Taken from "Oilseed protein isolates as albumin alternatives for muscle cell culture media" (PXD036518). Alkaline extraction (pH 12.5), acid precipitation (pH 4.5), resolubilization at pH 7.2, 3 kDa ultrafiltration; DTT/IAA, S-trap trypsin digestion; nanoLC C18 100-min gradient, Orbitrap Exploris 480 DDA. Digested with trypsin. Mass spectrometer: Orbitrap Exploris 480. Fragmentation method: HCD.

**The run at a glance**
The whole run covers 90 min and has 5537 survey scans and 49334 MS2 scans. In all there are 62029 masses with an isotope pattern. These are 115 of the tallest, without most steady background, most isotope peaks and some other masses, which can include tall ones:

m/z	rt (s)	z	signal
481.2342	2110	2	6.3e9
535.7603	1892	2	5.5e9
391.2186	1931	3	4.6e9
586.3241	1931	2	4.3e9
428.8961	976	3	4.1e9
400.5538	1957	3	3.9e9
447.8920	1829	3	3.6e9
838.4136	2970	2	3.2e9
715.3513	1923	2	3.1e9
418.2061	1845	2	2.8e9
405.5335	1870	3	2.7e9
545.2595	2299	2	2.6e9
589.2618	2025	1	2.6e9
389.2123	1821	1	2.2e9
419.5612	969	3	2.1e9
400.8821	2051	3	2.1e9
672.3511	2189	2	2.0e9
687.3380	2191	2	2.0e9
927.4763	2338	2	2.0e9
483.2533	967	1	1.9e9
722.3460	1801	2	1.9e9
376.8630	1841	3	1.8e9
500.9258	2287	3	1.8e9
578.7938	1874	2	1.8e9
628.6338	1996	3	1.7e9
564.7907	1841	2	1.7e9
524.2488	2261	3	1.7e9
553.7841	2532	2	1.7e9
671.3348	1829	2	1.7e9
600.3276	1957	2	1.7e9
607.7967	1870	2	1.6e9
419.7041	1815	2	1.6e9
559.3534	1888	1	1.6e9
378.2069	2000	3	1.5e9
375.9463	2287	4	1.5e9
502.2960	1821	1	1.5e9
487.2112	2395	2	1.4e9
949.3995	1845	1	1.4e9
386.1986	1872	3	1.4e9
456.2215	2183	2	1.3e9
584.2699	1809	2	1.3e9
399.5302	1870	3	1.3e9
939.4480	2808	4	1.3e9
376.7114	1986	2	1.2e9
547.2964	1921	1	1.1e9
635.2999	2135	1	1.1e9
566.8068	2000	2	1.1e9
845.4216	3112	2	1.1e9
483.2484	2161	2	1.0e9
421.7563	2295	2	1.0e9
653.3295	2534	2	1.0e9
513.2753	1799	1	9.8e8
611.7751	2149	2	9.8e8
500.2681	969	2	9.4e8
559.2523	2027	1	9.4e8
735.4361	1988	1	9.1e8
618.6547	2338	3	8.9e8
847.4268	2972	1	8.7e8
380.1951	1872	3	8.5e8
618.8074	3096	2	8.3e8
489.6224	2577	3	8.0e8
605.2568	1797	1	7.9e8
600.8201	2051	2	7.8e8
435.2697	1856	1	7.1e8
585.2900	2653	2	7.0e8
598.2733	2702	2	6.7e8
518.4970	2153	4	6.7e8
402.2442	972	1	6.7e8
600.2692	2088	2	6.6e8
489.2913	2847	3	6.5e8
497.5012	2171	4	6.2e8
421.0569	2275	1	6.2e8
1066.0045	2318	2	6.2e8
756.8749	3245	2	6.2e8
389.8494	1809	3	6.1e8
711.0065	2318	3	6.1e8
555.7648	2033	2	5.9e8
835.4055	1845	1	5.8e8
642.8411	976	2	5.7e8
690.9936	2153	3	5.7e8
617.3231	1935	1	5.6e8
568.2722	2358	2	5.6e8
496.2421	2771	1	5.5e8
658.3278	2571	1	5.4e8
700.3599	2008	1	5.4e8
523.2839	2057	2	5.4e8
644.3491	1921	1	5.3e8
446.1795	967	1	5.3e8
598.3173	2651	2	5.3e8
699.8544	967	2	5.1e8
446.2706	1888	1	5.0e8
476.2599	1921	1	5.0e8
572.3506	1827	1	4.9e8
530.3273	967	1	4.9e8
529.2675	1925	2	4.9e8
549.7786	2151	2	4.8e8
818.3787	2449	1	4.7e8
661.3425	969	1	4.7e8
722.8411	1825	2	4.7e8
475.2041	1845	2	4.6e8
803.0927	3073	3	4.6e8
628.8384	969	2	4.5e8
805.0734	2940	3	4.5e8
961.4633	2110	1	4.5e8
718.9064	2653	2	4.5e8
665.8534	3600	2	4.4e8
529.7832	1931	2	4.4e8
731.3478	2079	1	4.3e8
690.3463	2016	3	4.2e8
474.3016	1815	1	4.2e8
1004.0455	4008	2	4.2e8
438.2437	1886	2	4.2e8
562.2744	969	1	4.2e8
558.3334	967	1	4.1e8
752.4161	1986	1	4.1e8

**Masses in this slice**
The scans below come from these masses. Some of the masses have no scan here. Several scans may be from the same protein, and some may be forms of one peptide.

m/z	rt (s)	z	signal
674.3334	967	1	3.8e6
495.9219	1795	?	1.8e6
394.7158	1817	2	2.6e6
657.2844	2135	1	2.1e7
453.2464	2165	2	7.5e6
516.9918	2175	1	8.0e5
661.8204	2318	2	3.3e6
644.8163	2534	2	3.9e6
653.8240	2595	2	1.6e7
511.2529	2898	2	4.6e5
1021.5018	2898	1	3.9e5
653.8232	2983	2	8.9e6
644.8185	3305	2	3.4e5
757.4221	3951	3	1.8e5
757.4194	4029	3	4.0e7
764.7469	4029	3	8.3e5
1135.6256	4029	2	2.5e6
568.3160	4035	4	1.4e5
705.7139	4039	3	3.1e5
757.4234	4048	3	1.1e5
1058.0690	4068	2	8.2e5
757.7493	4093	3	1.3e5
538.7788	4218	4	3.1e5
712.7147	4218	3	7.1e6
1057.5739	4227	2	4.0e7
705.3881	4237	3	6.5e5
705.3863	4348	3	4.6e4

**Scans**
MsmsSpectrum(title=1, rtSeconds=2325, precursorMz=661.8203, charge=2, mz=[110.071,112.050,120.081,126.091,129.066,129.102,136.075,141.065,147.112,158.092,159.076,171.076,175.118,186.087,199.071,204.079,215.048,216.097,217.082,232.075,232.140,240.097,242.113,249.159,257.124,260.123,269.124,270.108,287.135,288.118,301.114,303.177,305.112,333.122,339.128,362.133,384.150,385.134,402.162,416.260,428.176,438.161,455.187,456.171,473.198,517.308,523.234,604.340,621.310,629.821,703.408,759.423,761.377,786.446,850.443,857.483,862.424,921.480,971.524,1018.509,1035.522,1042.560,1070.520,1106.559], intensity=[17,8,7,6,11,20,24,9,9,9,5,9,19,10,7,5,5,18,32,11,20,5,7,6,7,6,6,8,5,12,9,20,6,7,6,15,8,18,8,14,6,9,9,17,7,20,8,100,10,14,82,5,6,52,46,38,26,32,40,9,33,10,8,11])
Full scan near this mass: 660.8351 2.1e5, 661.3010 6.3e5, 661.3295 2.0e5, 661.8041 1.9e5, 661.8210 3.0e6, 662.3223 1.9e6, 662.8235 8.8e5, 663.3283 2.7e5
First choice: TN[Deamidated]ANAM[Oxidation]VSTLAGR
Confidence in the match: 98%
Protein: Cruciferin CRU1 (CRU1, P33525)
Identified fragments:
* 129.07 = internal AG
* 158.09 = y1-NH3
* 175.12 = y1
* 186.09 = internal AN
* 199.07 = b2-H2O
* 217.08 = b2
* 232.14 = y2
* 257.12 = internal ANA
* 260.12 = a3
* 270.11 = b3-H2O
* 288.12 = b3
* 301.11 = internal N[Deamidated]AN
* 303.18 = y3
* 333.12 = internal NAM[Oxidation]
* 384.15 = b4-H2O
* 385.13 = b4-NH3
* 402.16 = b4
* 416.26 = y4
* 455.19 = b5-H2O
* 456.17 = b5-NH3
* 473.20 = b5
* 517.31 = y5
* 604.34 = y6
* 629.82 = precursor-CH4SO++
* 703.41 = y7
* 786.45 = y8-CH4SO
* 850.44 = y8
* 857.48 = y9-CH4SO
* 921.48 = y9
* 971.52 = y10-CH4SO
* 1035.52 = y10
* 1042.56 = y11-CH4SO
* 1106.56 = y11

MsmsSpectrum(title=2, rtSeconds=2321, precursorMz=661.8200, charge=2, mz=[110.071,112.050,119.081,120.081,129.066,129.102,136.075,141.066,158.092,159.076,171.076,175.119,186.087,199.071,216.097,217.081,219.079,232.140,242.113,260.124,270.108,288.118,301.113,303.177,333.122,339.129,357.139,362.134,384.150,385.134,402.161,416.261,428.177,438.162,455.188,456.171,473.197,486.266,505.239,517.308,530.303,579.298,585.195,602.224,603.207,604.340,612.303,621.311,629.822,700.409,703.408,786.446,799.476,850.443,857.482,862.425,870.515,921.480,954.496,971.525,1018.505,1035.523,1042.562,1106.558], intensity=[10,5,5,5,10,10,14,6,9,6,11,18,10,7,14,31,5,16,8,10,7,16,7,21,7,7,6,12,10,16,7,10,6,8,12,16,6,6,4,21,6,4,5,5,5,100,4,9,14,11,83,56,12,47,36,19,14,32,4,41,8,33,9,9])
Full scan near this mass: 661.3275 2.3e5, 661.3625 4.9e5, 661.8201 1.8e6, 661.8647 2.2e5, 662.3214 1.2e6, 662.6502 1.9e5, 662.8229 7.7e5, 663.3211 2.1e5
The same precursor as scan 1 and at about the same time. The peaks in common include that scan's y4, y5, y6, y7, y8, y9, y10 and y11.
First choice: TN[Deamidated]ANAM[Oxidation]VSTLAGR
Confidence in the match: 98%
Protein: Cruciferin CRU1 (CRU1, P33525)
Identified fragments:
* 129.07 = internal AG
* 158.09 = y1-NH3
* 175.12 = y1
* 186.09 = internal AN
* 199.07 = b2-H2O
* 217.08 = b2
* 219.08 = internal AM[Oxidation]
* 232.14 = y2
* 260.12 = a3
* 270.11 = b3-H2O
* 288.12 = b3
* 301.11 = internal N[Deamidated]AN
* 303.18 = y3
* 333.12 = internal NAM[Oxidation]
* 384.15 = b4-H2O
* 385.13 = b4-NH3
* 402.16 = b4
* 416.26 = y4
* 455.19 = b5-H2O
* 456.17 = b5-NH3
* 473.20 = b5
* 517.31 = y5
* 602.22 = b6-H2O
* 603.21 = b6-NH3
* 604.34 = y6
* 629.82 = precursor-CH4SO++
* 703.41 = y7
* 786.45 = y8-CH4SO
* 850.44 = y8
* 857.48 = y9-CH4SO
* 921.48 = y9
* 971.53 = y10-CH4SO
* 1018.51 = y10-NH3
* 1035.52 = y10
* 1042.56 = y11-CH4SO
* 1106.56 = y11

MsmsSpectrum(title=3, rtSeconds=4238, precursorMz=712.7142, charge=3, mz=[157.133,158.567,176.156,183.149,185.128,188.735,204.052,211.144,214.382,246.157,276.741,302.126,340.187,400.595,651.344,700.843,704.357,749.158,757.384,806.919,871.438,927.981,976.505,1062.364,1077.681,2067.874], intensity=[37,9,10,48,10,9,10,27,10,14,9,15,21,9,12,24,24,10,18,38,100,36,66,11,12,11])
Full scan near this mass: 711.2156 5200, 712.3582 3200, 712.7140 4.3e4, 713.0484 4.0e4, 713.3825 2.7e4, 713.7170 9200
First choice: ALPLEVITNAFQISLEEAR and a sodium ion in place of a proton (+21.982 Da), position not fixed by the fragments
Confidence in the match: 20%
Runners-up: ALPLEVLTNAFQISLEEAR + a sodium ion in place of a proton (+21.982 Da) (site open), probability 20%
Protein: Cruciferin CRU1 (CRU1, P33525), if the peptide is right
Identified fragments, taking the likeliest candidate:
* 157.13 = a2
* 183.15 = internal LP-CO
* 185.13 = b2
* 211.14 = internal LP
* 246.16 = y2
* 340.19 = internal PLE
* 651.34 = y17+++
* 700.84 = y12++
* 757.38 = y13++
* 806.92 = y14++
* 871.44 = y15++
* 927.98 = y16++
* 976.51 = y17++

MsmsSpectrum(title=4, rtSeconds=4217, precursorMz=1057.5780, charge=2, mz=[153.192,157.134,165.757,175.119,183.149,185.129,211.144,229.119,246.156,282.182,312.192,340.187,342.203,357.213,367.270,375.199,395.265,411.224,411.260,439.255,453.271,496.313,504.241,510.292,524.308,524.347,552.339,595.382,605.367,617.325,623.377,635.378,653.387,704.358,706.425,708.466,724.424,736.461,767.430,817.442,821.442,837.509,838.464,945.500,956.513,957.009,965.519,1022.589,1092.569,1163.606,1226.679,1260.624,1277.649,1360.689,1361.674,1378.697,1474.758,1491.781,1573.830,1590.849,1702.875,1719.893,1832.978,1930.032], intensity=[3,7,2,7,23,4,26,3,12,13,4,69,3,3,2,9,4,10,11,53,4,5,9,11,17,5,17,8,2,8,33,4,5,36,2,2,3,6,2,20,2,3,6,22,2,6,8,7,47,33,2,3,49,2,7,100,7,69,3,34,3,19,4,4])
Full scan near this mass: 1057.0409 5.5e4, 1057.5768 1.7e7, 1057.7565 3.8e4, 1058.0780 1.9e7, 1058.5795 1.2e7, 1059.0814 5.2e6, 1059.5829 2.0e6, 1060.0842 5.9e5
First choice: ALPLEVITNAFQISLEEAR
Confidence in the match: 50%
Runners-up: ALPLEVLTNAFQISLEEAR, probability 50%
Protein: Cruciferin CRU1 (CRU1, P33525)
Identified fragments, taking the likeliest candidate:
* 157.13 = a2
* 175.12 = y1
* 183.15 = internal LP-CO
* 185.13 = b2
* 211.14 = internal LP
* 229.12 = internal EV
* 246.16 = y2
* 282.18 = b3
* 340.19 = internal PLE
* 342.20 = internal LEV
* 367.27 = a4
* 375.20 = y3
* 395.27 = b4
* 439.26 = internal PLEV
* 453.27 = internal LPLE
* 496.31 = a5
* 504.24 = y4
* 524.31 = b5
* 552.34 = internal PLEVI
* 595.38 = a6
* 605.37 = b6-H2O
* 617.33 = y5
* 623.38 = b6
* 653.39 = internal PLEVIT
* 704.36 = y6
* 708.47 = a7
* 736.46 = b7
* 817.44 = y7
* 837.51 = b8
* 945.50 = y8
* 956.51 = y17-H2O++
* 957.01 = y17-NH3++
* 965.52 = y17++
* 1022.59 = b10
* 1092.57 = y9
* 1163.61 = y10
* 1260.62 = y11-NH3
* 1277.65 = y11
* 1360.69 = y12-H2O
* 1361.67 = y12-NH3
* 1378.70 = y12
* 1474.76 = y13-NH3
* 1491.78 = y13
* 1573.83 = y14-NH3
* 1590.85 = y14
* 1702.88 = y15-NH3
* 1719.89 = y15
* 1832.98 = y16
* 1930.03 = y17

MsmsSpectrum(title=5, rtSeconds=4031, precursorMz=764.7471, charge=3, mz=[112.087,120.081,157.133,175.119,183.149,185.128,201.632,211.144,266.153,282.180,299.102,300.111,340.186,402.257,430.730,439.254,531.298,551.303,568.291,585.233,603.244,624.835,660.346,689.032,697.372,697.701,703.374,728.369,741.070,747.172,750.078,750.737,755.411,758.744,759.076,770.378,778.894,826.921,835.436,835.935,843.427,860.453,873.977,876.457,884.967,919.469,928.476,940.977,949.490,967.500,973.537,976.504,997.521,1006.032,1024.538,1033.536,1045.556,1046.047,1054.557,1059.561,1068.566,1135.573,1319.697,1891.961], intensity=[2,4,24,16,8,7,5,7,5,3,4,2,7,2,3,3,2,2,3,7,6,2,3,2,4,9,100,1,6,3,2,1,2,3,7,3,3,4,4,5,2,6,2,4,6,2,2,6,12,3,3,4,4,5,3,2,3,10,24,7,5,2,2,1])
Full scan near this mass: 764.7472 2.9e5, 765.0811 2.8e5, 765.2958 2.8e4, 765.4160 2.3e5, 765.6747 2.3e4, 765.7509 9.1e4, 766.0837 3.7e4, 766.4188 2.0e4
First choice: unknown

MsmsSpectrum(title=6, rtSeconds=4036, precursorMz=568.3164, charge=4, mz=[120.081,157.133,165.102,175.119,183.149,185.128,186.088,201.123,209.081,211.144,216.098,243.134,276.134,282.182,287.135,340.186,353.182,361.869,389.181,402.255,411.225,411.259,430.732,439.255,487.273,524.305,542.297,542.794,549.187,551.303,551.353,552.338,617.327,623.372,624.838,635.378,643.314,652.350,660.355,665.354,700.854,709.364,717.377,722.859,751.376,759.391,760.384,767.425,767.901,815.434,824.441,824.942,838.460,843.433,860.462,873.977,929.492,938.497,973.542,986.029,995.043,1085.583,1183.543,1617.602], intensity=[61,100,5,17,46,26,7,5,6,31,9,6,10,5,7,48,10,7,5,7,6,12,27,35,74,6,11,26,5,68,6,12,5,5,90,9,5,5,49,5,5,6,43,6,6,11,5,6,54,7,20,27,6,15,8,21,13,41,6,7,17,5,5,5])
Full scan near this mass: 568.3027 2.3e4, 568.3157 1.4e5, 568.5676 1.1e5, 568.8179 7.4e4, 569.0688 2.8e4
First choice: ALPLEVITNAFQISLEEARR
Confidence in the match: 50%
Runners-up: ALPLEVLTNAFQISLEEARR, probability 50%
Protein: Cruciferin CRU1 (CRU1, P33525)
Identified fragments, taking the likeliest candidate:
* 120.08 = imm. F
* 157.13 = a2
* 175.12 = y1
* 183.15 = internal LP-CO
* 185.13 = b2
* 186.09 = internal NA
* 201.12 = internal IS
* 211.14 = internal LP
* 216.10 = internal TN
* 243.13 = internal LE
* 276.13 = internal FQ
* 282.18 = b3
* 287.14 = internal TNA
* 340.19 = internal PLE
* 402.26 = y3
* 430.73 = y7++
* 439.26 = internal PLEV
* 487.27 = y8++
* 524.31 = b5
* 542.30 = y9-H2O++
* 542.79 = y9-NH3++
* 551.30 = y9++
* 552.34 = internal PLEVI
* 623.37 = b6
* 624.84 = y10++
* 643.31 = y5-NH3
* 717.38 = y12++
* 759.39 = y13-NH3++
* 767.90 = y13++
* 815.43 = y14-H2O++
* 824.44 = y14++
* 824.94 = y14++ iso1
* 843.43 = y7-NH3
* 860.46 = y7
* 873.98 = y15++
* 929.49 = y16-H2O++
* 938.50 = y16++
* 973.54 = y8
* 986.03 = y17-H2O++
* 995.04 = y17++

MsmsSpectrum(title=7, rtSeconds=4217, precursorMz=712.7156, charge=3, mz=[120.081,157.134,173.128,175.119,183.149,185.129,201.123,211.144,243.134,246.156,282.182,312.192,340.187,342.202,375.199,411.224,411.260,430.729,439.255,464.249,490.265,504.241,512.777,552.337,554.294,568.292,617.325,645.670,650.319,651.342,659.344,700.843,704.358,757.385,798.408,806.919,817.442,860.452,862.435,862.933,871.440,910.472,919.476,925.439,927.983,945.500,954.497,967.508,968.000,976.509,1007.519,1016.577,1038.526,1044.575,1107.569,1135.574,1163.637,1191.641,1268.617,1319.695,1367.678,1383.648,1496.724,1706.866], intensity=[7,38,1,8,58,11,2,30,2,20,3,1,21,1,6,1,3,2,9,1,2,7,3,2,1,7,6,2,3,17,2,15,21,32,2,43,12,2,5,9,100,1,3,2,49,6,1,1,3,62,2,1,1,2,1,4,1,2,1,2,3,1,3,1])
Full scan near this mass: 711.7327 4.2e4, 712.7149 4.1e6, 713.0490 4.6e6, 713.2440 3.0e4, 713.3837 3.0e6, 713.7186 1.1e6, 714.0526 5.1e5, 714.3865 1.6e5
First choice: none found

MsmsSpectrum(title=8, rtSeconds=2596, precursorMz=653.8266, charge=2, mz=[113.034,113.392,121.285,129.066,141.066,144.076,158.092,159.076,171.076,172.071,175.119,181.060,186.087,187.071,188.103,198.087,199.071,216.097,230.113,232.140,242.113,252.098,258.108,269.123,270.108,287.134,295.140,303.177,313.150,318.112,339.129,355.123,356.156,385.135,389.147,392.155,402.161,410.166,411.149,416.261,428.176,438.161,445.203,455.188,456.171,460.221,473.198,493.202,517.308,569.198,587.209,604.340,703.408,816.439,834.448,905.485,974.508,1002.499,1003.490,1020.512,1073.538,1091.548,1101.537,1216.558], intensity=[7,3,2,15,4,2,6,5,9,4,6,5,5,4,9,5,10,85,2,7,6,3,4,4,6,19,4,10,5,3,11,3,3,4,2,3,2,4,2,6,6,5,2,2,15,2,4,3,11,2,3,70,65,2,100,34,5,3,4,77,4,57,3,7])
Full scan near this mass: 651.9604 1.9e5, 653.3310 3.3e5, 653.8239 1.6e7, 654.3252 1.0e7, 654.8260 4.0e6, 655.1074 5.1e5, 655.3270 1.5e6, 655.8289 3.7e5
Relative to scan 2, the neutral mass is about 15.99 Da lighter. Recurring here: that scan's b5, y1, y2, y3, y4, y5, y6 and y7. Shifted by that mass: that scan's y8 to 834.45, y9 to 905.49.
First choice: TNAN[Deamidated]AMVSTLAGR
Confidence in the match: 98%
Protein: Cruciferin CRU1 (CRU1, P33525)
Identified fragments:
* 129.07 = internal AG
* 158.09 = y1-NH3
* 159.08 = internal AN[Deamidated]-CO
* 175.12 = y1
* 186.09 = internal NA
* 187.07 = internal AN[Deamidated]
* 188.10 = a2
* 198.09 = b2-H2O
* 199.07 = b2-NH3
* 216.10 = b2
* 232.14 = y2
* 258.11 = internal AN[Deamidated]A
* 269.12 = b3-H2O
* 270.11 = b3-NH3
* 287.13 = b3
* 303.18 = y3
* 318.11 = internal N[Deamidated]AM
* 385.14 = b4-NH3
* 389.15 = internal AN[Deamidated]AM
* 402.16 = b4
* 416.26 = y4
* 445.20 = a5
* 455.19 = b5-H2O
* 456.17 = b5-NH3
* 473.20 = b5
* 517.31 = y5
* 587.21 = b6-NH3
* 604.34 = y6
* 703.41 = y7
* 816.44 = y8-H2O
* 834.45 = y8
* 905.49 = y9
* 1002.50 = y10-H2O
* 1003.49 = y10-NH3
* 1020.51 = y10
* 1073.54 = y11-H2O
* 1091.55 = y11

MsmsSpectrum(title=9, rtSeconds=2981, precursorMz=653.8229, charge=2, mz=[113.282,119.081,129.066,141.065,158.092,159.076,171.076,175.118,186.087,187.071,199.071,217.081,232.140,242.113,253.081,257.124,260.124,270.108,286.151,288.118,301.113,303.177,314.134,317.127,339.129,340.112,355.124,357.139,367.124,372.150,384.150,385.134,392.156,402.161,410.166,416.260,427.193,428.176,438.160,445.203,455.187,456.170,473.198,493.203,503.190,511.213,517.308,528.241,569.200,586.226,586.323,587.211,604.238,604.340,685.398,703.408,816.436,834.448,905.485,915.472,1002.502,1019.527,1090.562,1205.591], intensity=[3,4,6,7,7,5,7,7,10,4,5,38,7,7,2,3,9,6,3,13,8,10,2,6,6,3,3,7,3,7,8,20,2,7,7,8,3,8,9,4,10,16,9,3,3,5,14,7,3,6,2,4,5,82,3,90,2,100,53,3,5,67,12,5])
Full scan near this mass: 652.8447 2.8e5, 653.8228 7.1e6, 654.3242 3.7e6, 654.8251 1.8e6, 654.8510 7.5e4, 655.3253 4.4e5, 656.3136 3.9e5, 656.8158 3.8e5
The same precursor as scan 8, but 6 min later. A modification may sit on another residue here, which would move the fragments between the two sites. The peaks in common include that scan's y2, y3, y4, y5, y6, y7, y8 and y9.
First choice: TN[Deamidated]ANAMVSTLAGR
Confidence in the match: 99%
Protein: Cruciferin CRU1 (CRU1, P33525)
Identified fragments:
* 129.07 = internal AG
* 158.09 = y1-NH3
* 159.08 = internal N[Deamidated]A-CO
* 175.12 = y1
* 186.09 = internal AN
* 187.07 = internal N[Deamidated]A
* 199.07 = b2-H2O
* 217.08 = b2
* 232.14 = y2
* 257.12 = internal ANA
* 260.12 = a3
* 270.11 = b3-H2O
* 286.15 = y3-NH3
* 288.12 = b3
* 301.11 = internal N[Deamidated]AN
* 303.18 = y3
* 317.13 = internal NAM
* 372.15 = internal N[Deamidated]ANA
* 384.15 = b4-H2O
* 385.13 = b4-NH3
* 402.16 = b4
* 416.26 = y4
* 445.20 = a5
* 455.19 = b5-H2O
* 456.17 = b5-NH3
* 473.20 = b5
* 517.31 = y5
* 586.23 = b6-H2O
* 586.32 = y6-H2O
* 587.21 = b6-NH3
* 604.24 = b6
* 604.34 = y6
* 685.40 = y7-H2O
* 703.41 = y7
* 816.44 = y8-H2O
* 834.45 = y8
* 905.49 = y9
* 1002.50 = y10-NH3
* 1019.53 = y10
* 1090.56 = y11
* 1205.59 = y12

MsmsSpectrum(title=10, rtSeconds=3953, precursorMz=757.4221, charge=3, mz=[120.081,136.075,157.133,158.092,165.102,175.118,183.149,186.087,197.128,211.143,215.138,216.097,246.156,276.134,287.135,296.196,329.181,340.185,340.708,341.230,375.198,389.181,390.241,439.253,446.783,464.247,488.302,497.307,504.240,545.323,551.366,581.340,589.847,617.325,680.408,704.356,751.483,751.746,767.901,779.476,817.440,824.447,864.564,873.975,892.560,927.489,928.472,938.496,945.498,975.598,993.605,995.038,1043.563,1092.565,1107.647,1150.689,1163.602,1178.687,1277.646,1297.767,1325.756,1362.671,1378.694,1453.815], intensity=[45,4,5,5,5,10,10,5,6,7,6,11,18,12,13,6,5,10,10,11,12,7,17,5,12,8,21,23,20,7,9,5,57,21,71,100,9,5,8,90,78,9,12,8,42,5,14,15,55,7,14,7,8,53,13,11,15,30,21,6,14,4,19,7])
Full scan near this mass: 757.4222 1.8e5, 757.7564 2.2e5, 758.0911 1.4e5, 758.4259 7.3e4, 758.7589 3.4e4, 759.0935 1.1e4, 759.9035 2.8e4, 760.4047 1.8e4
First choice: RALPLEVITNAFQISLEEAR
Confidence in the match: 50%
Runners-up: RALPLEVLTNAFQISLEEAR, probability 50%
Protein: Cruciferin CRU1 (CRU1, P33525)
Identified fragments, taking the likeliest candidate:
* 120.08 = imm. F
* 158.09 = y1-NH3
* 175.12 = y1
* 183.15 = internal LP-CO
* 186.09 = internal NA
* 197.13 = internal IT-H2O
* 211.14 = internal LP
* 215.14 = internal IT
* 216.10 = internal TN
* 246.16 = y2
* 276.13 = internal FQ
* 287.14 = internal TNA
* 329.18 = internal ITN
* 340.19 = internal PLE
* 340.71 = b6++
* 341.23 = b3
* 375.20 = y3
* 390.24 = b7++
* 439.25 = internal PLEV
* 446.78 = b8++
* 464.25 = y8-H2O++
* 488.30 = b9-H2O++
* 497.31 = b9++
* 504.24 = y4
* 545.32 = b10-H2O++
* 551.37 = b5
* 589.85 = b11++
* 617.33 = y5
* 680.41 = b6
* 704.36 = y6
* 751.48 = a7
* 751.75 = precursor-NH3+++
* 779.48 = b7
* 817.44 = y7
* 864.56 = a8
* 892.56 = b8
* 927.49 = y8-H2O
* 928.47 = y8-NH3
* 945.50 = y8
* 975.60 = b9-H2O
* 993.61 = b9
* 1092.57 = y9
* 1107.65 = b10
* 1150.69 = a11
* 1163.60 = y10
* 1178.69 = b11
* 1277.65 = y11
* 1297.77 = a12
* 1325.76 = b12
* 1378.69 = y12
* 1453.82 = b13

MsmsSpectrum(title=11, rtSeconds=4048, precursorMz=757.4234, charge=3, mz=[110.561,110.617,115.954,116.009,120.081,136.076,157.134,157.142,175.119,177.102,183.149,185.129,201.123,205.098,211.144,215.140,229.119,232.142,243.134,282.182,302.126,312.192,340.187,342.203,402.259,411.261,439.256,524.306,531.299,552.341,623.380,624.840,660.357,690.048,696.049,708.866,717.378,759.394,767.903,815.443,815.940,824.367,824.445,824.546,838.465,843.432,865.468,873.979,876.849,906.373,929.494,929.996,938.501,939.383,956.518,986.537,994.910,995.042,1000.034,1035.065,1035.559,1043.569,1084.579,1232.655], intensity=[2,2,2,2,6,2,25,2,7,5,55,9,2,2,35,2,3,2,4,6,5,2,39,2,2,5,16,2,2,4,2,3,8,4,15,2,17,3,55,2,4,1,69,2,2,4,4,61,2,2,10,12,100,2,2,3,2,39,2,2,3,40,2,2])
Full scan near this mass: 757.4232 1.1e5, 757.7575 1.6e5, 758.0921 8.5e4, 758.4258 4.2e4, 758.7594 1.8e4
First choice: ALPLEVITNAFQISLEEARR
Confidence in the match: 50%
Runners-up: ALPLEVLTNAFQISLEEARR, probability 50%
Protein: Cruciferin CRU1 (CRU1, P33525)
Identified fragments, taking the likeliest candidate:
* 120.08 = imm. F
* 157.13 = a2
* 175.12 = y1
* 183.15 = internal LP-CO
* 185.13 = b2
* 201.12 = internal IS
* 211.14 = internal LP
* 215.14 = internal IT
* 229.12 = internal EV
* 243.13 = internal LE
* 282.18 = b3
* 340.19 = internal PLE
* 342.20 = internal LEV
* 402.26 = y3
* 439.26 = internal PLEV
* 524.31 = b5
* 531.30 = y4
* 552.34 = internal PLEVI
* 623.38 = b6
* 624.84 = y10++
* 660.36 = y11++
* 696.05 = y18+++
* 708.87 = y12-NH3++
* 717.38 = y12++
* 759.39 = y13-NH3++
* 767.90 = y13++
* 815.44 = y14-H2O++
* 815.94 = y14-H2O++ iso1
* 824.45 = y14++
* 843.43 = y7-NH3
* 865.47 = y15-NH3++
* 873.98 = y15++
* 929.49 = y16-H2O++
* 930.00 = y16-NH3++
* 938.50 = y16++
* 956.52 = y8-NH3
* 986.54 = y17-NH3++
* 995.04 = y17++
* 1035.07 = y18-NH3++
* 1035.56 = y18-NH3++ iso1
* 1043.57 = y18++
* 1084.58 = y9-NH3

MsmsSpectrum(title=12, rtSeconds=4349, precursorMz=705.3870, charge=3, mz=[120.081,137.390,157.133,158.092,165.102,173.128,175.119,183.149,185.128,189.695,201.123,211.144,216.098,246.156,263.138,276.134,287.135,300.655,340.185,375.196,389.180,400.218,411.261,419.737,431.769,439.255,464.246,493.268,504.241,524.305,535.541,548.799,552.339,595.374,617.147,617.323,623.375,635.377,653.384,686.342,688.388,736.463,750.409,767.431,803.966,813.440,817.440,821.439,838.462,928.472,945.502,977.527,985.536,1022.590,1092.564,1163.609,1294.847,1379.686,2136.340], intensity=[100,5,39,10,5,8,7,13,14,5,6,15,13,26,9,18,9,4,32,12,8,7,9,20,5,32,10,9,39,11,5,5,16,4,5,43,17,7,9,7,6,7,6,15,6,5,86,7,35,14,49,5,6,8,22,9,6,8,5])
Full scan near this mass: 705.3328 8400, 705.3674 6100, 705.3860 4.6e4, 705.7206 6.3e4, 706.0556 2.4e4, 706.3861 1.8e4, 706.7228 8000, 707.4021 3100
First choice: ALPLEVITNAFQISLEEAR
Confidence in the match: 50%
Runners-up: ALPLEVLTNAFQISLEEAR, probability 50%
Protein: Cruciferin CRU1 (CRU1, P33525)
Identified fragments, taking the likeliest candidate:
* 120.08 = imm. F
* 157.13 = a2
* 158.09 = y1-NH3
* 173.13 = internal IS-CO
* 175.12 = y1
* 183.15 = internal LP-CO
* 185.13 = b2
* 201.12 = internal IS
* 211.14 = internal LP
* 216.10 = internal TN
* 246.16 = y2
* 276.13 = internal FQ
* 287.14 = internal TNA
* 300.66 = y5-NH3++
* 340.19 = internal PLE
* 375.20 = y3
* 400.22 = y7-H2O++
* 439.26 = internal PLEV
* 464.25 = y8-H2O++
* 504.24 = y4
* 524.31 = b5
* 552.34 = internal PLEVI
* 617.32 = y5
* 623.38 = b6
* 653.38 = internal PLEVIT
* 686.34 = y6-H2O
* 736.46 = b7
* 817.44 = y7
* 928.47 = y8-NH3
* 945.50 = y8
* 1022.59 = b10
* 1092.56 = y9
* 1163.61 = y10

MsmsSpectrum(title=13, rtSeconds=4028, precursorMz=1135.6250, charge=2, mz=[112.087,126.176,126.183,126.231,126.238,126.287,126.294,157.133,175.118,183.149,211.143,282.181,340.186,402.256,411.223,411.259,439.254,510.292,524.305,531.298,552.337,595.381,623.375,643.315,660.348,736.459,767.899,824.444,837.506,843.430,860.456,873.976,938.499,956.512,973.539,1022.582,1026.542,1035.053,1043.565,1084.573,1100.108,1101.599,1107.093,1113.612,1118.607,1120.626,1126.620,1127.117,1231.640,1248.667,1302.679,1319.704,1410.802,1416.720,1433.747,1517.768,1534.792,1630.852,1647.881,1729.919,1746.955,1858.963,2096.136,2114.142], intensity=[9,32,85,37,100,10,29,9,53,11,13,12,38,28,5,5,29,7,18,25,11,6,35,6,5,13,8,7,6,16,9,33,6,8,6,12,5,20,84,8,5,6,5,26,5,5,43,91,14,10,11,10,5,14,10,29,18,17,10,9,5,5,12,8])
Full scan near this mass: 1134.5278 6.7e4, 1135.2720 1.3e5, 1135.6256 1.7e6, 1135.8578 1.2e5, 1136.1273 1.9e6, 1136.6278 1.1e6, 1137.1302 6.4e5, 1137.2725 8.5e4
First choice: ALPLEVITNAFQISLEEARR
Confidence in the match: 50%
Runners-up: ALPLEVLTNAFQISLEEARR, probability 50%
Protein: Cruciferin CRU1 (CRU1, P33525)
Identified fragments, taking the likeliest candidate:
* 112.09 = imm. R-NH3
* 157.13 = a2
* 175.12 = y1
* 183.15 = internal LP-CO
* 211.14 = internal LP
* 282.18 = b3
* 340.19 = internal PLE
* 402.26 = y3
* 439.25 = internal PLEV
* 524.31 = b5
* 531.30 = y4
* 552.34 = internal PLEVI
* 595.38 = a6
* 623.38 = b6
* 643.32 = y5-NH3
* 736.46 = b7
* 767.90 = y13++
* 824.44 = y14++
* 837.51 = b8
* 843.43 = y7-NH3
* 860.46 = y7
* 873.98 = y15++
* 938.50 = y16++
* 956.51 = y8-NH3
* 973.54 = y8
* 1022.58 = b10
* 1035.05 = y18-NH3++
* 1043.57 = y18++
* 1084.57 = y9-NH3
* 1100.11 = y19++
* 1101.60 = y9
* 1126.62 = precursor-H2O++
* 1127.12 = precursor-NH3++
* 1231.64 = y10-NH3
* 1248.67 = y10
* 1302.68 = y11-NH3
* 1319.70 = y11
* 1410.80 = b13
* 1416.72 = y12-NH3
* 1433.75 = y12
* 1517.77 = y13-NH3
* 1534.79 = y13
* 1630.85 = y14-NH3
* 1647.88 = y14
* 1729.92 = y15-NH3
* 1746.96 = y15
* 1858.96 = y16-NH3
* 2096.14 = b19

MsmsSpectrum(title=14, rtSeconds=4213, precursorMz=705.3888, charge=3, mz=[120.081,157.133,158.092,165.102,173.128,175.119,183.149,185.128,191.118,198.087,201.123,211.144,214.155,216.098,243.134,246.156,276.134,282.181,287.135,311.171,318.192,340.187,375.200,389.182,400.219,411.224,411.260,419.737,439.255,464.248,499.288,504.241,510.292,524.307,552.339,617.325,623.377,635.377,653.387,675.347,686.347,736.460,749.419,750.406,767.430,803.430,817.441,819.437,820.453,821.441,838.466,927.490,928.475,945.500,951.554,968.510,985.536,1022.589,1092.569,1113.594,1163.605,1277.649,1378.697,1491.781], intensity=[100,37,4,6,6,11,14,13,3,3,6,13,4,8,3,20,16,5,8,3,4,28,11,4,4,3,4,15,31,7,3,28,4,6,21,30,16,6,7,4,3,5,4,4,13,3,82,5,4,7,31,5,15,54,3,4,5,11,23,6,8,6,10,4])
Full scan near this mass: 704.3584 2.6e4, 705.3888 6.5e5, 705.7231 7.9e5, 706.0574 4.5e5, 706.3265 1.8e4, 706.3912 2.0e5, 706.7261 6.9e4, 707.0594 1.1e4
First choice: ALPLEVITNAFQISLEEAR
Confidence in the match: 50%
Runners-up: ALPLEVLTNAFQISLEEAR, probability 50%
Protein: Cruciferin CRU1 (CRU1, P33525)
Identified fragments, taking the likeliest candidate:
* 120.08 = imm. F
* 157.13 = a2
* 158.09 = y1-NH3
* 173.13 = internal IS-CO
* 175.12 = y1
* 183.15 = internal LP-CO
* 185.13 = b2
* 198.09 = internal TN-H2O
* 201.12 = internal IS
* 211.14 = internal LP
* 216.10 = internal TN
* 243.13 = internal LE
* 246.16 = y2
* 276.13 = internal FQ
* 282.18 = b3
* 287.14 = internal TNA
* 340.19 = internal PLE
* 375.20 = y3
* 400.22 = y7-H2O++
* 439.26 = internal PLEV
* 464.25 = y8-H2O++
* 504.24 = y4
* 524.31 = b5
* 552.34 = internal PLEVI
* 617.33 = y5
* 623.38 = b6
* 653.39 = internal PLEVIT
* 686.35 = y6-H2O
* 736.46 = b7
* 817.44 = y7
* 927.49 = y8-H2O
* 928.48 = y8-NH3
* 945.50 = y8
* 951.55 = b9
* 1022.59 = b10
* 1092.57 = y9
* 1163.61 = y10
* 1277.65 = y11
* 1378.70 = y12
* 1491.78 = y13

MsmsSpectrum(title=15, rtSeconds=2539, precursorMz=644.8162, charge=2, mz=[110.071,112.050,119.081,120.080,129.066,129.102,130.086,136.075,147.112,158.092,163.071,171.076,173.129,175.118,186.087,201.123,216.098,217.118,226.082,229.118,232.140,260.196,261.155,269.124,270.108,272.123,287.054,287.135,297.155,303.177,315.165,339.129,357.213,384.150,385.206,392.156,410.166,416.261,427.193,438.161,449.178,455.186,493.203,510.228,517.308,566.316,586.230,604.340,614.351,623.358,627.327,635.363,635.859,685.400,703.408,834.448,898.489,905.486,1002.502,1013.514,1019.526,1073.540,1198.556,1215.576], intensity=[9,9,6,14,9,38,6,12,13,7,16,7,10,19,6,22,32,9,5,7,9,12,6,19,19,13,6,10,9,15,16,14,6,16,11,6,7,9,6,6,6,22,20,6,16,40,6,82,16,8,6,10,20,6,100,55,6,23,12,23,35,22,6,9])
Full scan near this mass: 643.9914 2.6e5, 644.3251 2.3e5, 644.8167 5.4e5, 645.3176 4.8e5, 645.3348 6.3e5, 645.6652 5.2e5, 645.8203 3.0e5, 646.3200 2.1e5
Relative to scan 9, the neutral mass is about 18.01 Da lighter. The peaks in common include that scan's y2, y3, y4, y5, y6, y7, y8 and y9. Moved by the same mass: scan 9's b4 to 384.15, b5 to 455.19, b6 to 586.23.
First choice: TNAN[Ammonia-loss]AMVSTLAGR
Confidence in the match: 75%
Protein: Cruciferin CRU1 (CRU1, P33525), if the peptide is right
Identified fragments:
* 129.07 = internal AG
* 158.09 = y1-NH3
* 175.12 = y1
* 186.09 = internal NA
* 216.10 = b2
* 232.14 = y2
* 269.12 = b3-H2O
* 270.11 = b3-NH3
* 287.14 = b3
* 303.18 = y3
* 384.15 = b4
* 416.26 = y4
* 427.19 = a5
* 438.16 = b5-NH3
* 455.19 = b5
* 517.31 = y5
* 586.23 = b6
* 604.34 = y6
* 685.40 = y7-H2O
* 703.41 = y7
* 834.45 = y8
* 905.49 = y9
* 1002.50 = y10
* 1073.54 = y11

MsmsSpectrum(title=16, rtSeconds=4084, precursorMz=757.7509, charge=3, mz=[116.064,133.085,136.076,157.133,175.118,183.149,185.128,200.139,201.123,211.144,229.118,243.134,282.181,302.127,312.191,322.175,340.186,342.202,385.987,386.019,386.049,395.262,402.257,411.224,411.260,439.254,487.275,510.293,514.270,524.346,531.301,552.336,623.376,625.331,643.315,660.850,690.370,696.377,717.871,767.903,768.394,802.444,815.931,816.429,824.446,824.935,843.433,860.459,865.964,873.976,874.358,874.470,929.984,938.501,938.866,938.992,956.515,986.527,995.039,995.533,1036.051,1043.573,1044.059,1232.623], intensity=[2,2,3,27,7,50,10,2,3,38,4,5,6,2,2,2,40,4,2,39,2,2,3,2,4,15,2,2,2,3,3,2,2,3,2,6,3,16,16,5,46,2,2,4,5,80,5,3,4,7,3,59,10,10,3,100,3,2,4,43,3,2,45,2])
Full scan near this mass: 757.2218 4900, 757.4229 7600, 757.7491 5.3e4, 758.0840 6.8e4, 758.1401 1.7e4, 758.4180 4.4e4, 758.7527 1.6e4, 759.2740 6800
First choice: ALPLEVITNAFQ[Deamidated]ISLEEARR
Confidence in the match: 50%
Runners-up: ALPLEVLTNAFQ[Deamidated]ISLEEARR, probability 50%
Protein: Cruciferin CRU1 (CRU1, P33525)
Identified fragments, taking the likeliest candidate:
* 157.13 = a2
* 175.12 = y1
* 183.15 = internal LP-CO
* 185.13 = b2
* 201.12 = internal IS
* 211.14 = internal LP
* 229.12 = internal EV
* 243.13 = internal LE
* 282.18 = b3
* 322.18 = internal PLE-H2O
* 340.19 = internal PLE
* 342.20 = internal LEV
* 395.26 = b4
* 402.26 = y3
* 439.25 = internal PLEV
* 487.28 = y8++
* 514.27 = y4-NH3
* 531.30 = y4
* 552.34 = internal PLEVI
* 623.38 = b6
* 625.33 = y10++
* 643.32 = y5-NH3
* 660.85 = y11++
* 696.38 = y18+++
* 717.87 = y12++
* 768.39 = y13++
* 815.93 = y14-H2O++
* 816.43 = y14-NH3++
* 824.94 = y14++
* 843.43 = y7-NH3
* 860.46 = y7
* 865.96 = y15-NH3++
* 874.47 = y15++
* 929.98 = y16-H2O++
* 938.99 = y16++
* 956.52 = y8-NH3
* 986.53 = y17-H2O++
* 995.53 = y17++
* 1044.06 = y18++
* 1232.62 = y10-NH3

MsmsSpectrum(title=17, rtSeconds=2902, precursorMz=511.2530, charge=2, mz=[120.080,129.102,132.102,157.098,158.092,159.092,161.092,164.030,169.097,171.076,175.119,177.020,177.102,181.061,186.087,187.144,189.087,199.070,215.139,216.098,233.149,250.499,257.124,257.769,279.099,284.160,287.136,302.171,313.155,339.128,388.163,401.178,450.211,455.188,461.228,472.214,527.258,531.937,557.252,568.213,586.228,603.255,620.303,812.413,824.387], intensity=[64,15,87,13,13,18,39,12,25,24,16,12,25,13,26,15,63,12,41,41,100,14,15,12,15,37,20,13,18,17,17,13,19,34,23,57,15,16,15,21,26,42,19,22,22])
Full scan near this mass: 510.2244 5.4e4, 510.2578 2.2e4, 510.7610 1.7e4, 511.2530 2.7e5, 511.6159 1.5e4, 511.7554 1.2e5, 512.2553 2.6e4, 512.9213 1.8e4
First choice: TNANAMVSTL
Confidence in the match: 99%
Protein: Cruciferin CRU1 (CRU1, P33525)
Identified fragments:
* 132.10 = y1
* 158.09 = internal NA-CO
* 161.09 = internal ST-CO
* 171.08 = internal ST-H2O
* 186.09 = internal NA
* 189.09 = internal ST
* 199.07 = b2-NH3
* 215.14 = y2-H2O
* 216.10 = b2
* 233.15 = y2
* 257.12 = internal ANA
* 287.14 = b3
* 302.17 = y3-H2O
* 388.16 = internal ANAM
* 401.18 = b4
* 455.19 = b5-NH3
* 472.21 = b5
* 586.23 = b6-NH3
* 603.26 = b6

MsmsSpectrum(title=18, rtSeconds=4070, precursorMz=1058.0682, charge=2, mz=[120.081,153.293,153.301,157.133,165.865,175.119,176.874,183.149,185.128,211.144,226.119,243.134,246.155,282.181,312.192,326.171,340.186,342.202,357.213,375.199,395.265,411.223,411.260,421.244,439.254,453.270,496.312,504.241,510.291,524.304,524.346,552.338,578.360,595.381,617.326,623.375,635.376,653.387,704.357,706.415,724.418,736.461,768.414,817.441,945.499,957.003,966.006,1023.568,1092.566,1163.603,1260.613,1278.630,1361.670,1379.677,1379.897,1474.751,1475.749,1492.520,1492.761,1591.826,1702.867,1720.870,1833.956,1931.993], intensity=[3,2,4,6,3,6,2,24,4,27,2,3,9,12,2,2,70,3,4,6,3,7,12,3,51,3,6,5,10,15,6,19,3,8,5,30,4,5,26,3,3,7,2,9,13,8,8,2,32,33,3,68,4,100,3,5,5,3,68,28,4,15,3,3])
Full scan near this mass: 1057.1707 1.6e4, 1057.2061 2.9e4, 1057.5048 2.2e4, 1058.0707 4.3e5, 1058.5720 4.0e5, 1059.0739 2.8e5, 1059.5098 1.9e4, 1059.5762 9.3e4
First choice: ALPLEVITN[Deamidated]AFQISLEEAR
Confidence in the match: 50%
Runners-up: ALPLEVLTN[Deamidated]AFQISLEEAR, probability 50%
Protein: Cruciferin CRU1 (CRU1, P33525)
Identified fragments, taking the likeliest candidate:
* 120.08 = imm. F
* 157.13 = a2
* 175.12 = y1
* 183.15 = internal LP-CO
* 185.13 = b2
* 211.14 = internal LP
* 243.13 = internal LE
* 246.16 = y2
* 282.18 = b3
* 340.19 = internal PLE
* 342.20 = internal LEV
* 375.20 = y3
* 395.27 = b4
* 439.25 = internal PLEV
* 453.27 = internal LPLE
* 496.31 = a5
* 504.24 = y4
* 524.30 = b5
* 552.34 = internal PLEVI
* 595.38 = a6
* 617.33 = y5
* 623.38 = b6
* 653.39 = internal PLEVIT
* 704.36 = y6
* 736.46 = b7
* 817.44 = y7
* 945.50 = y8
* 957.00 = y17-H2O++
* 966.01 = y17++
* 1023.57 = b10
* 1092.57 = y9
* 1163.60 = y10
* 1260.61 = y11-H2O
* 1278.63 = y11
* 1361.67 = y12-H2O
* 1379.68 = y12
* 1474.75 = y13-H2O
* 1475.75 = y13-H2O iso1
* 1492.76 = y13
* 1591.83 = y14
* 1702.87 = y15-H2O
* 1720.87 = y15
* 1833.96 = y16

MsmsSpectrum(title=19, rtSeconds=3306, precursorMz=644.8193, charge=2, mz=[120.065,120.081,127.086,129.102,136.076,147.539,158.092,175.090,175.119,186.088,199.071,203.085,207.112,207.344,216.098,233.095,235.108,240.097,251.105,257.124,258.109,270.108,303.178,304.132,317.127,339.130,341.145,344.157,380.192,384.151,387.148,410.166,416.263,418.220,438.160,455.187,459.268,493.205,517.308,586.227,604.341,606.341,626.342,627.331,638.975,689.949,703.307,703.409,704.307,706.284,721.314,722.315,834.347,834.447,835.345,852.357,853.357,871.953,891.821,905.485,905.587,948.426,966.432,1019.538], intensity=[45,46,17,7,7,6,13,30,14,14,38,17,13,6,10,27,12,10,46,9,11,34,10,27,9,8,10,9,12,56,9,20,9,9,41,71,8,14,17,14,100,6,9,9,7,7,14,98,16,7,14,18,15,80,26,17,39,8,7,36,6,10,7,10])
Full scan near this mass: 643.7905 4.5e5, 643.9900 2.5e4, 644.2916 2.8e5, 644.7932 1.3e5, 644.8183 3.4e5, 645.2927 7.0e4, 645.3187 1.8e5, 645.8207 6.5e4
Relative to scan 9, the neutral mass is about 18.01 Da lighter. The peaks in common include that scan's y3, y4, y5, y6, y7, y8, y9 and y10. Shifted by that mass: scan 9's b2 to 199.07, b3 to 270.11, b4 to 384.15, b5 to 455.19, b6 to 586.23.
First choice: TN[Ammonia-loss]ANAMVSTLAGR
Confidence in the match: 70%
Protein: Cruciferin CRU1 (CRU1, P33525), if the peptide is right
Identified fragments:
* 158.09 = y1-NH3
* 175.09 = internal AM-CO
* 175.12 = y1
* 186.09 = internal AN
* 199.07 = b2
* 203.09 = internal AM
* 257.12 = internal ANA
* 270.11 = b3
* 303.18 = y3
* 317.13 = internal NAM
* 384.15 = b4
* 416.26 = y4
* 438.16 = b5-NH3
* 455.19 = b5
* 517.31 = y5
* 586.23 = b6
* 604.34 = y6
* 703.41 = y7
* 834.45 = y8
* 905.49 = y9
* 1019.54 = y10

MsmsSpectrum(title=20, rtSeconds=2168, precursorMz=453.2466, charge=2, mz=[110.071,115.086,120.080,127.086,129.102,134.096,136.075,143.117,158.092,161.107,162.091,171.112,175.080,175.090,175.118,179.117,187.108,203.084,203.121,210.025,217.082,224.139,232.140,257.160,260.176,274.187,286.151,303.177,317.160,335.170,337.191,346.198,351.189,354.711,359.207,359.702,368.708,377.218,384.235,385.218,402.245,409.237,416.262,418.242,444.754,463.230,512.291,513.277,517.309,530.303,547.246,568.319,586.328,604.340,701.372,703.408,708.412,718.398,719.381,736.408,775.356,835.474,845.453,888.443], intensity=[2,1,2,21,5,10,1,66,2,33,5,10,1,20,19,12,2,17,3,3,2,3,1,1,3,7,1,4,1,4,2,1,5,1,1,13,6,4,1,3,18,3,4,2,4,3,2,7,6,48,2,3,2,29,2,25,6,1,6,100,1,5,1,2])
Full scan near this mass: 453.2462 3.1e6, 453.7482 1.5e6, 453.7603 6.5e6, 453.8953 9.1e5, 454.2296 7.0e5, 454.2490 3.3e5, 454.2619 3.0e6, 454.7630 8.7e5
Compared with scan 9, the neutral mass is about 401.15 Da lighter. Recurring here: that scan's y1, y2, y3, y4, y5, y6 and y7. Moved by the same mass: that scan's b6 to 203.08 (b2 here).
First choice: AMVSTLAGR
Confidence in the match: 99%
Protein: Cruciferin CRU1 (CRU1, P33525)
Identified fragments:
* 158.09 = y1-NH3
* 175.09 = a2
* 175.12 = y1
* 203.08 = b2
* 232.14 = y2
* 286.15 = y3-NH3
* 303.18 = y3
* 416.26 = y4
* 517.31 = y5
* 586.33 = y6-H2O
* 604.34 = y6
* 703.41 = y7

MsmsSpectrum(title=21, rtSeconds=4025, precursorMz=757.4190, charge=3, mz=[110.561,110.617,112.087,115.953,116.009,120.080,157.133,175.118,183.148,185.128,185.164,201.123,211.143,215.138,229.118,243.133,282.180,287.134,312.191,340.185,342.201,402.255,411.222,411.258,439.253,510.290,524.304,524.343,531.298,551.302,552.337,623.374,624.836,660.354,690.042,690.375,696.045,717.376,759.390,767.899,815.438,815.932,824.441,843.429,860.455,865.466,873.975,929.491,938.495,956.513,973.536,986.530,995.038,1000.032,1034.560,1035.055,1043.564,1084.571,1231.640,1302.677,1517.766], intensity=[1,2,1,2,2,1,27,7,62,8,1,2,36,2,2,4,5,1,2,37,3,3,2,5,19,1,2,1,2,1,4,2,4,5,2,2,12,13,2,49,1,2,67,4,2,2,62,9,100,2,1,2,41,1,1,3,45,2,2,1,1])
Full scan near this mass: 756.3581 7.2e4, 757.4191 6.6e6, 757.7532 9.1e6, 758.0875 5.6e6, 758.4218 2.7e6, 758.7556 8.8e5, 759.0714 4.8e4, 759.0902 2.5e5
First choice: ALPLEVITNAFQISLEEARR
Confidence in the match: 50%
Runners-up: ALPLEVLTNAFQISLEEARR, probability 50%
Protein: Cruciferin CRU1 (CRU1, P33525)
Identified fragments, taking the likeliest candidate:
* 112.09 = imm. R-NH3
* 120.08 = imm. F
* 157.13 = a2
* 175.12 = y1
* 183.15 = internal LP-CO
* 185.13 = b2
* 201.12 = internal IS
* 211.14 = internal LP
* 215.14 = internal IT
* 229.12 = internal EV
* 243.13 = internal LE
* 282.18 = b3
* 287.13 = internal TNA
* 340.19 = internal PLE
* 342.20 = internal LEV
* 402.26 = y3
* 439.25 = internal PLEV
* 524.30 = b5
* 531.30 = y4
* 551.30 = y9++
* 552.34 = internal PLEVI
* 623.37 = b6
* 624.84 = y10++
* 696.05 = y18+++
* 717.38 = y12++
* 759.39 = y13-NH3++
* 767.90 = y13++
* 815.44 = y14-H2O++
* 815.93 = y14-NH3++
* 824.44 = y14++
* 843.43 = y7-NH3
* 860.46 = y7
* 865.47 = y15-NH3++
* 873.98 = y15++
* 929.49 = y16-H2O++
* 938.50 = y16++
* 956.51 = y8-NH3
* 973.54 = y8
* 986.53 = y17-NH3++
* 995.04 = y17++
* 1034.56 = y18-H2O++
* 1035.06 = y18-NH3++
* 1043.56 = y18++
* 1084.57 = y9-NH3
* 1231.64 = y10-NH3
* 1302.68 = y11-NH3
* 1517.77 = y13-NH3

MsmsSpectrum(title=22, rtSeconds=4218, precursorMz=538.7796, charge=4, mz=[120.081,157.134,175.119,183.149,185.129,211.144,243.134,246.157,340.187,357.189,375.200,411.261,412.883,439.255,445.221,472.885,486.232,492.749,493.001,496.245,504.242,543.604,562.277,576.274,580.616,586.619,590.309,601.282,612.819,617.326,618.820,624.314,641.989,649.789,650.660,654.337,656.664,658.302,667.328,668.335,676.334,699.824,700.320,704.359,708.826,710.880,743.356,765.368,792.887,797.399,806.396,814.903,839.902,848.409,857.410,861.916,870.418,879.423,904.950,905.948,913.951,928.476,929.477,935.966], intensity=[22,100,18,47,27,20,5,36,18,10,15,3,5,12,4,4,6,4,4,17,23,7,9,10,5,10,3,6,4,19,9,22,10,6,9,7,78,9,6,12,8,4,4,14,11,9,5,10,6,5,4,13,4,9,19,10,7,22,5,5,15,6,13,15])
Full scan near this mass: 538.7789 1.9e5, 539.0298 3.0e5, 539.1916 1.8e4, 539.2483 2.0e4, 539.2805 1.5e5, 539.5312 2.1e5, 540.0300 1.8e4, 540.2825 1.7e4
First choice: unidentified

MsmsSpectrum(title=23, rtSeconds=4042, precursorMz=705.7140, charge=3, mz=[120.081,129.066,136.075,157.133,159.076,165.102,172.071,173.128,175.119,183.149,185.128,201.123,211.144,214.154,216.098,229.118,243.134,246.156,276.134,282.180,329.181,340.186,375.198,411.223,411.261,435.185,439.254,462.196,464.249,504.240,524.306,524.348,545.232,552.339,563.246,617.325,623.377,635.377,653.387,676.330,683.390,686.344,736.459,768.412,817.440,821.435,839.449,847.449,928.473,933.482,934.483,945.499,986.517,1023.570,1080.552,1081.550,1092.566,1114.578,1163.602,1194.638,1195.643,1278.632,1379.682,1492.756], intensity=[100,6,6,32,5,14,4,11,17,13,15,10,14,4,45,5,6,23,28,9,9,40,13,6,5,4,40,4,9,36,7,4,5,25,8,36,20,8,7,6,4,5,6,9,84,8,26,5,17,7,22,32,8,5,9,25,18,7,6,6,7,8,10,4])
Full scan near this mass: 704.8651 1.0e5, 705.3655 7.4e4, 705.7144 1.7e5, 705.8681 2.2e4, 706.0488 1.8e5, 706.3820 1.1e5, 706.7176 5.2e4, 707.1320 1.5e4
First choice: ALPLEVITN[Deamidated]AFQISLEEAR
Confidence in the match: 50%
Runners-up: ALPLEVLTN[Deamidated]AFQISLEEAR, probability 50%
Protein: Cruciferin CRU1 (CRU1, P33525)
Identified fragments, taking the likeliest candidate:
* 120.08 = imm. F
* 157.13 = a2
* 173.13 = internal IS-CO
* 175.12 = y1
* 183.15 = internal LP-CO
* 185.13 = b2
* 201.12 = internal IS
* 211.14 = internal LP
* 229.12 = internal EV
* 243.13 = internal LE
* 246.16 = y2
* 276.13 = internal FQ
* 282.18 = b3
* 329.18 = internal QIS
* 340.19 = internal PLE
* 375.20 = y3
* 435.19 = internal TN[Deamidated]AF
* 439.25 = internal PLEV
* 462.20 = internal N[Deamidated]AFQ
* 464.25 = y8-H2O++
* 504.24 = y4
* 524.31 = b5
* 552.34 = internal PLEVI
* 617.33 = y5
* 623.38 = b6
* 653.39 = internal PLEVIT
* 686.34 = y6-H2O
* 736.46 = b7
* 817.44 = y7
* 928.47 = y8-NH3
* 945.50 = y8
* 1023.57 = b10
* 1092.57 = y9
* 1163.60 = y10
* 1278.63 = y11
* 1379.68 = y12
* 1492.76 = y13

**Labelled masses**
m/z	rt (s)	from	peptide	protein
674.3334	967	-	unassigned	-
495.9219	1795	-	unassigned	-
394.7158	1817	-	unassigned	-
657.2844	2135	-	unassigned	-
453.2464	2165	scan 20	AMVSTLAGR	CRU1
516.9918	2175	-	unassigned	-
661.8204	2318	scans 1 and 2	TN[Deamidated]ANAM[Oxidation]VSTLAGR	CRU1
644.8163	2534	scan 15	TNAN[Ammonia-loss]AMVSTLAGR (uncertain)	CRU1, if the peptide is right
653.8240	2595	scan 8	TNAN[Deamidated]AMVSTLAGR	CRU1
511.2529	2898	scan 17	TNANAMVSTL	CRU1
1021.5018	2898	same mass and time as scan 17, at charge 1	TNANAMVSTL	CRU1
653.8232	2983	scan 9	TN[Deamidated]ANAMVSTLAGR	CRU1
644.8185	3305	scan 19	TN[Ammonia-loss]ANAMVSTLAGR (uncertain)	CRU1, if the peptide is right
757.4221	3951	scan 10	RALPLEVITNAFQISLEEAR (I or L uncertain)	CRU1
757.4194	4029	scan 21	ALPLEVITNAFQISLEEARR (I or L uncertain)	CRU1
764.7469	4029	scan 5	unassigned	-
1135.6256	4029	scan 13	ALPLEVITNAFQISLEEARR (I or L uncertain)	CRU1
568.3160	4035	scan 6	ALPLEVITNAFQISLEEARR (I or L uncertain)	CRU1
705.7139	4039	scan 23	ALPLEVITN[Deamidated]AFQISLEEAR (I or L uncertain)	CRU1
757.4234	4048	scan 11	ALPLEVITNAFQISLEEARR (I or L uncertain)	CRU1
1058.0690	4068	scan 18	ALPLEVITN[Deamidated]AFQISLEEAR (I or L uncertain)	CRU1
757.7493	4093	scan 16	ALPLEVITNAFQ[Deamidated]ISLEEARR (I or L uncertain)	CRU1
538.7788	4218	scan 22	unassigned	-
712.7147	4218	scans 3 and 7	ALPLEVITNAFQISLEEAR, carrying a sodium ion in place of a proton (+21.982 Da) at an undetermined site (only a guess)	CRU1, if the peptide is right
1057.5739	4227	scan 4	ALPLEVITNAFQISLEEAR (I or L uncertain)	CRU1
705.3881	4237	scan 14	ALPLEVITNAFQISLEEAR (I or L uncertain)	CRU1
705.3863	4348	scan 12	ALPLEVITNAFQISLEEAR (I or L uncertain)	CRU1

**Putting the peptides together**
- Scans 1, 2, 4, 6, 8, 9, 10, 11, 12, 13, 14, 16, 17, 18, 20, 21 and 23: 6 peptides of Cruciferin CRU1 (CRU1, P33525). These scans cover residues 445-457 and 462-482 of its 509 residues. Scans 3, 15 and 19 may belong here too.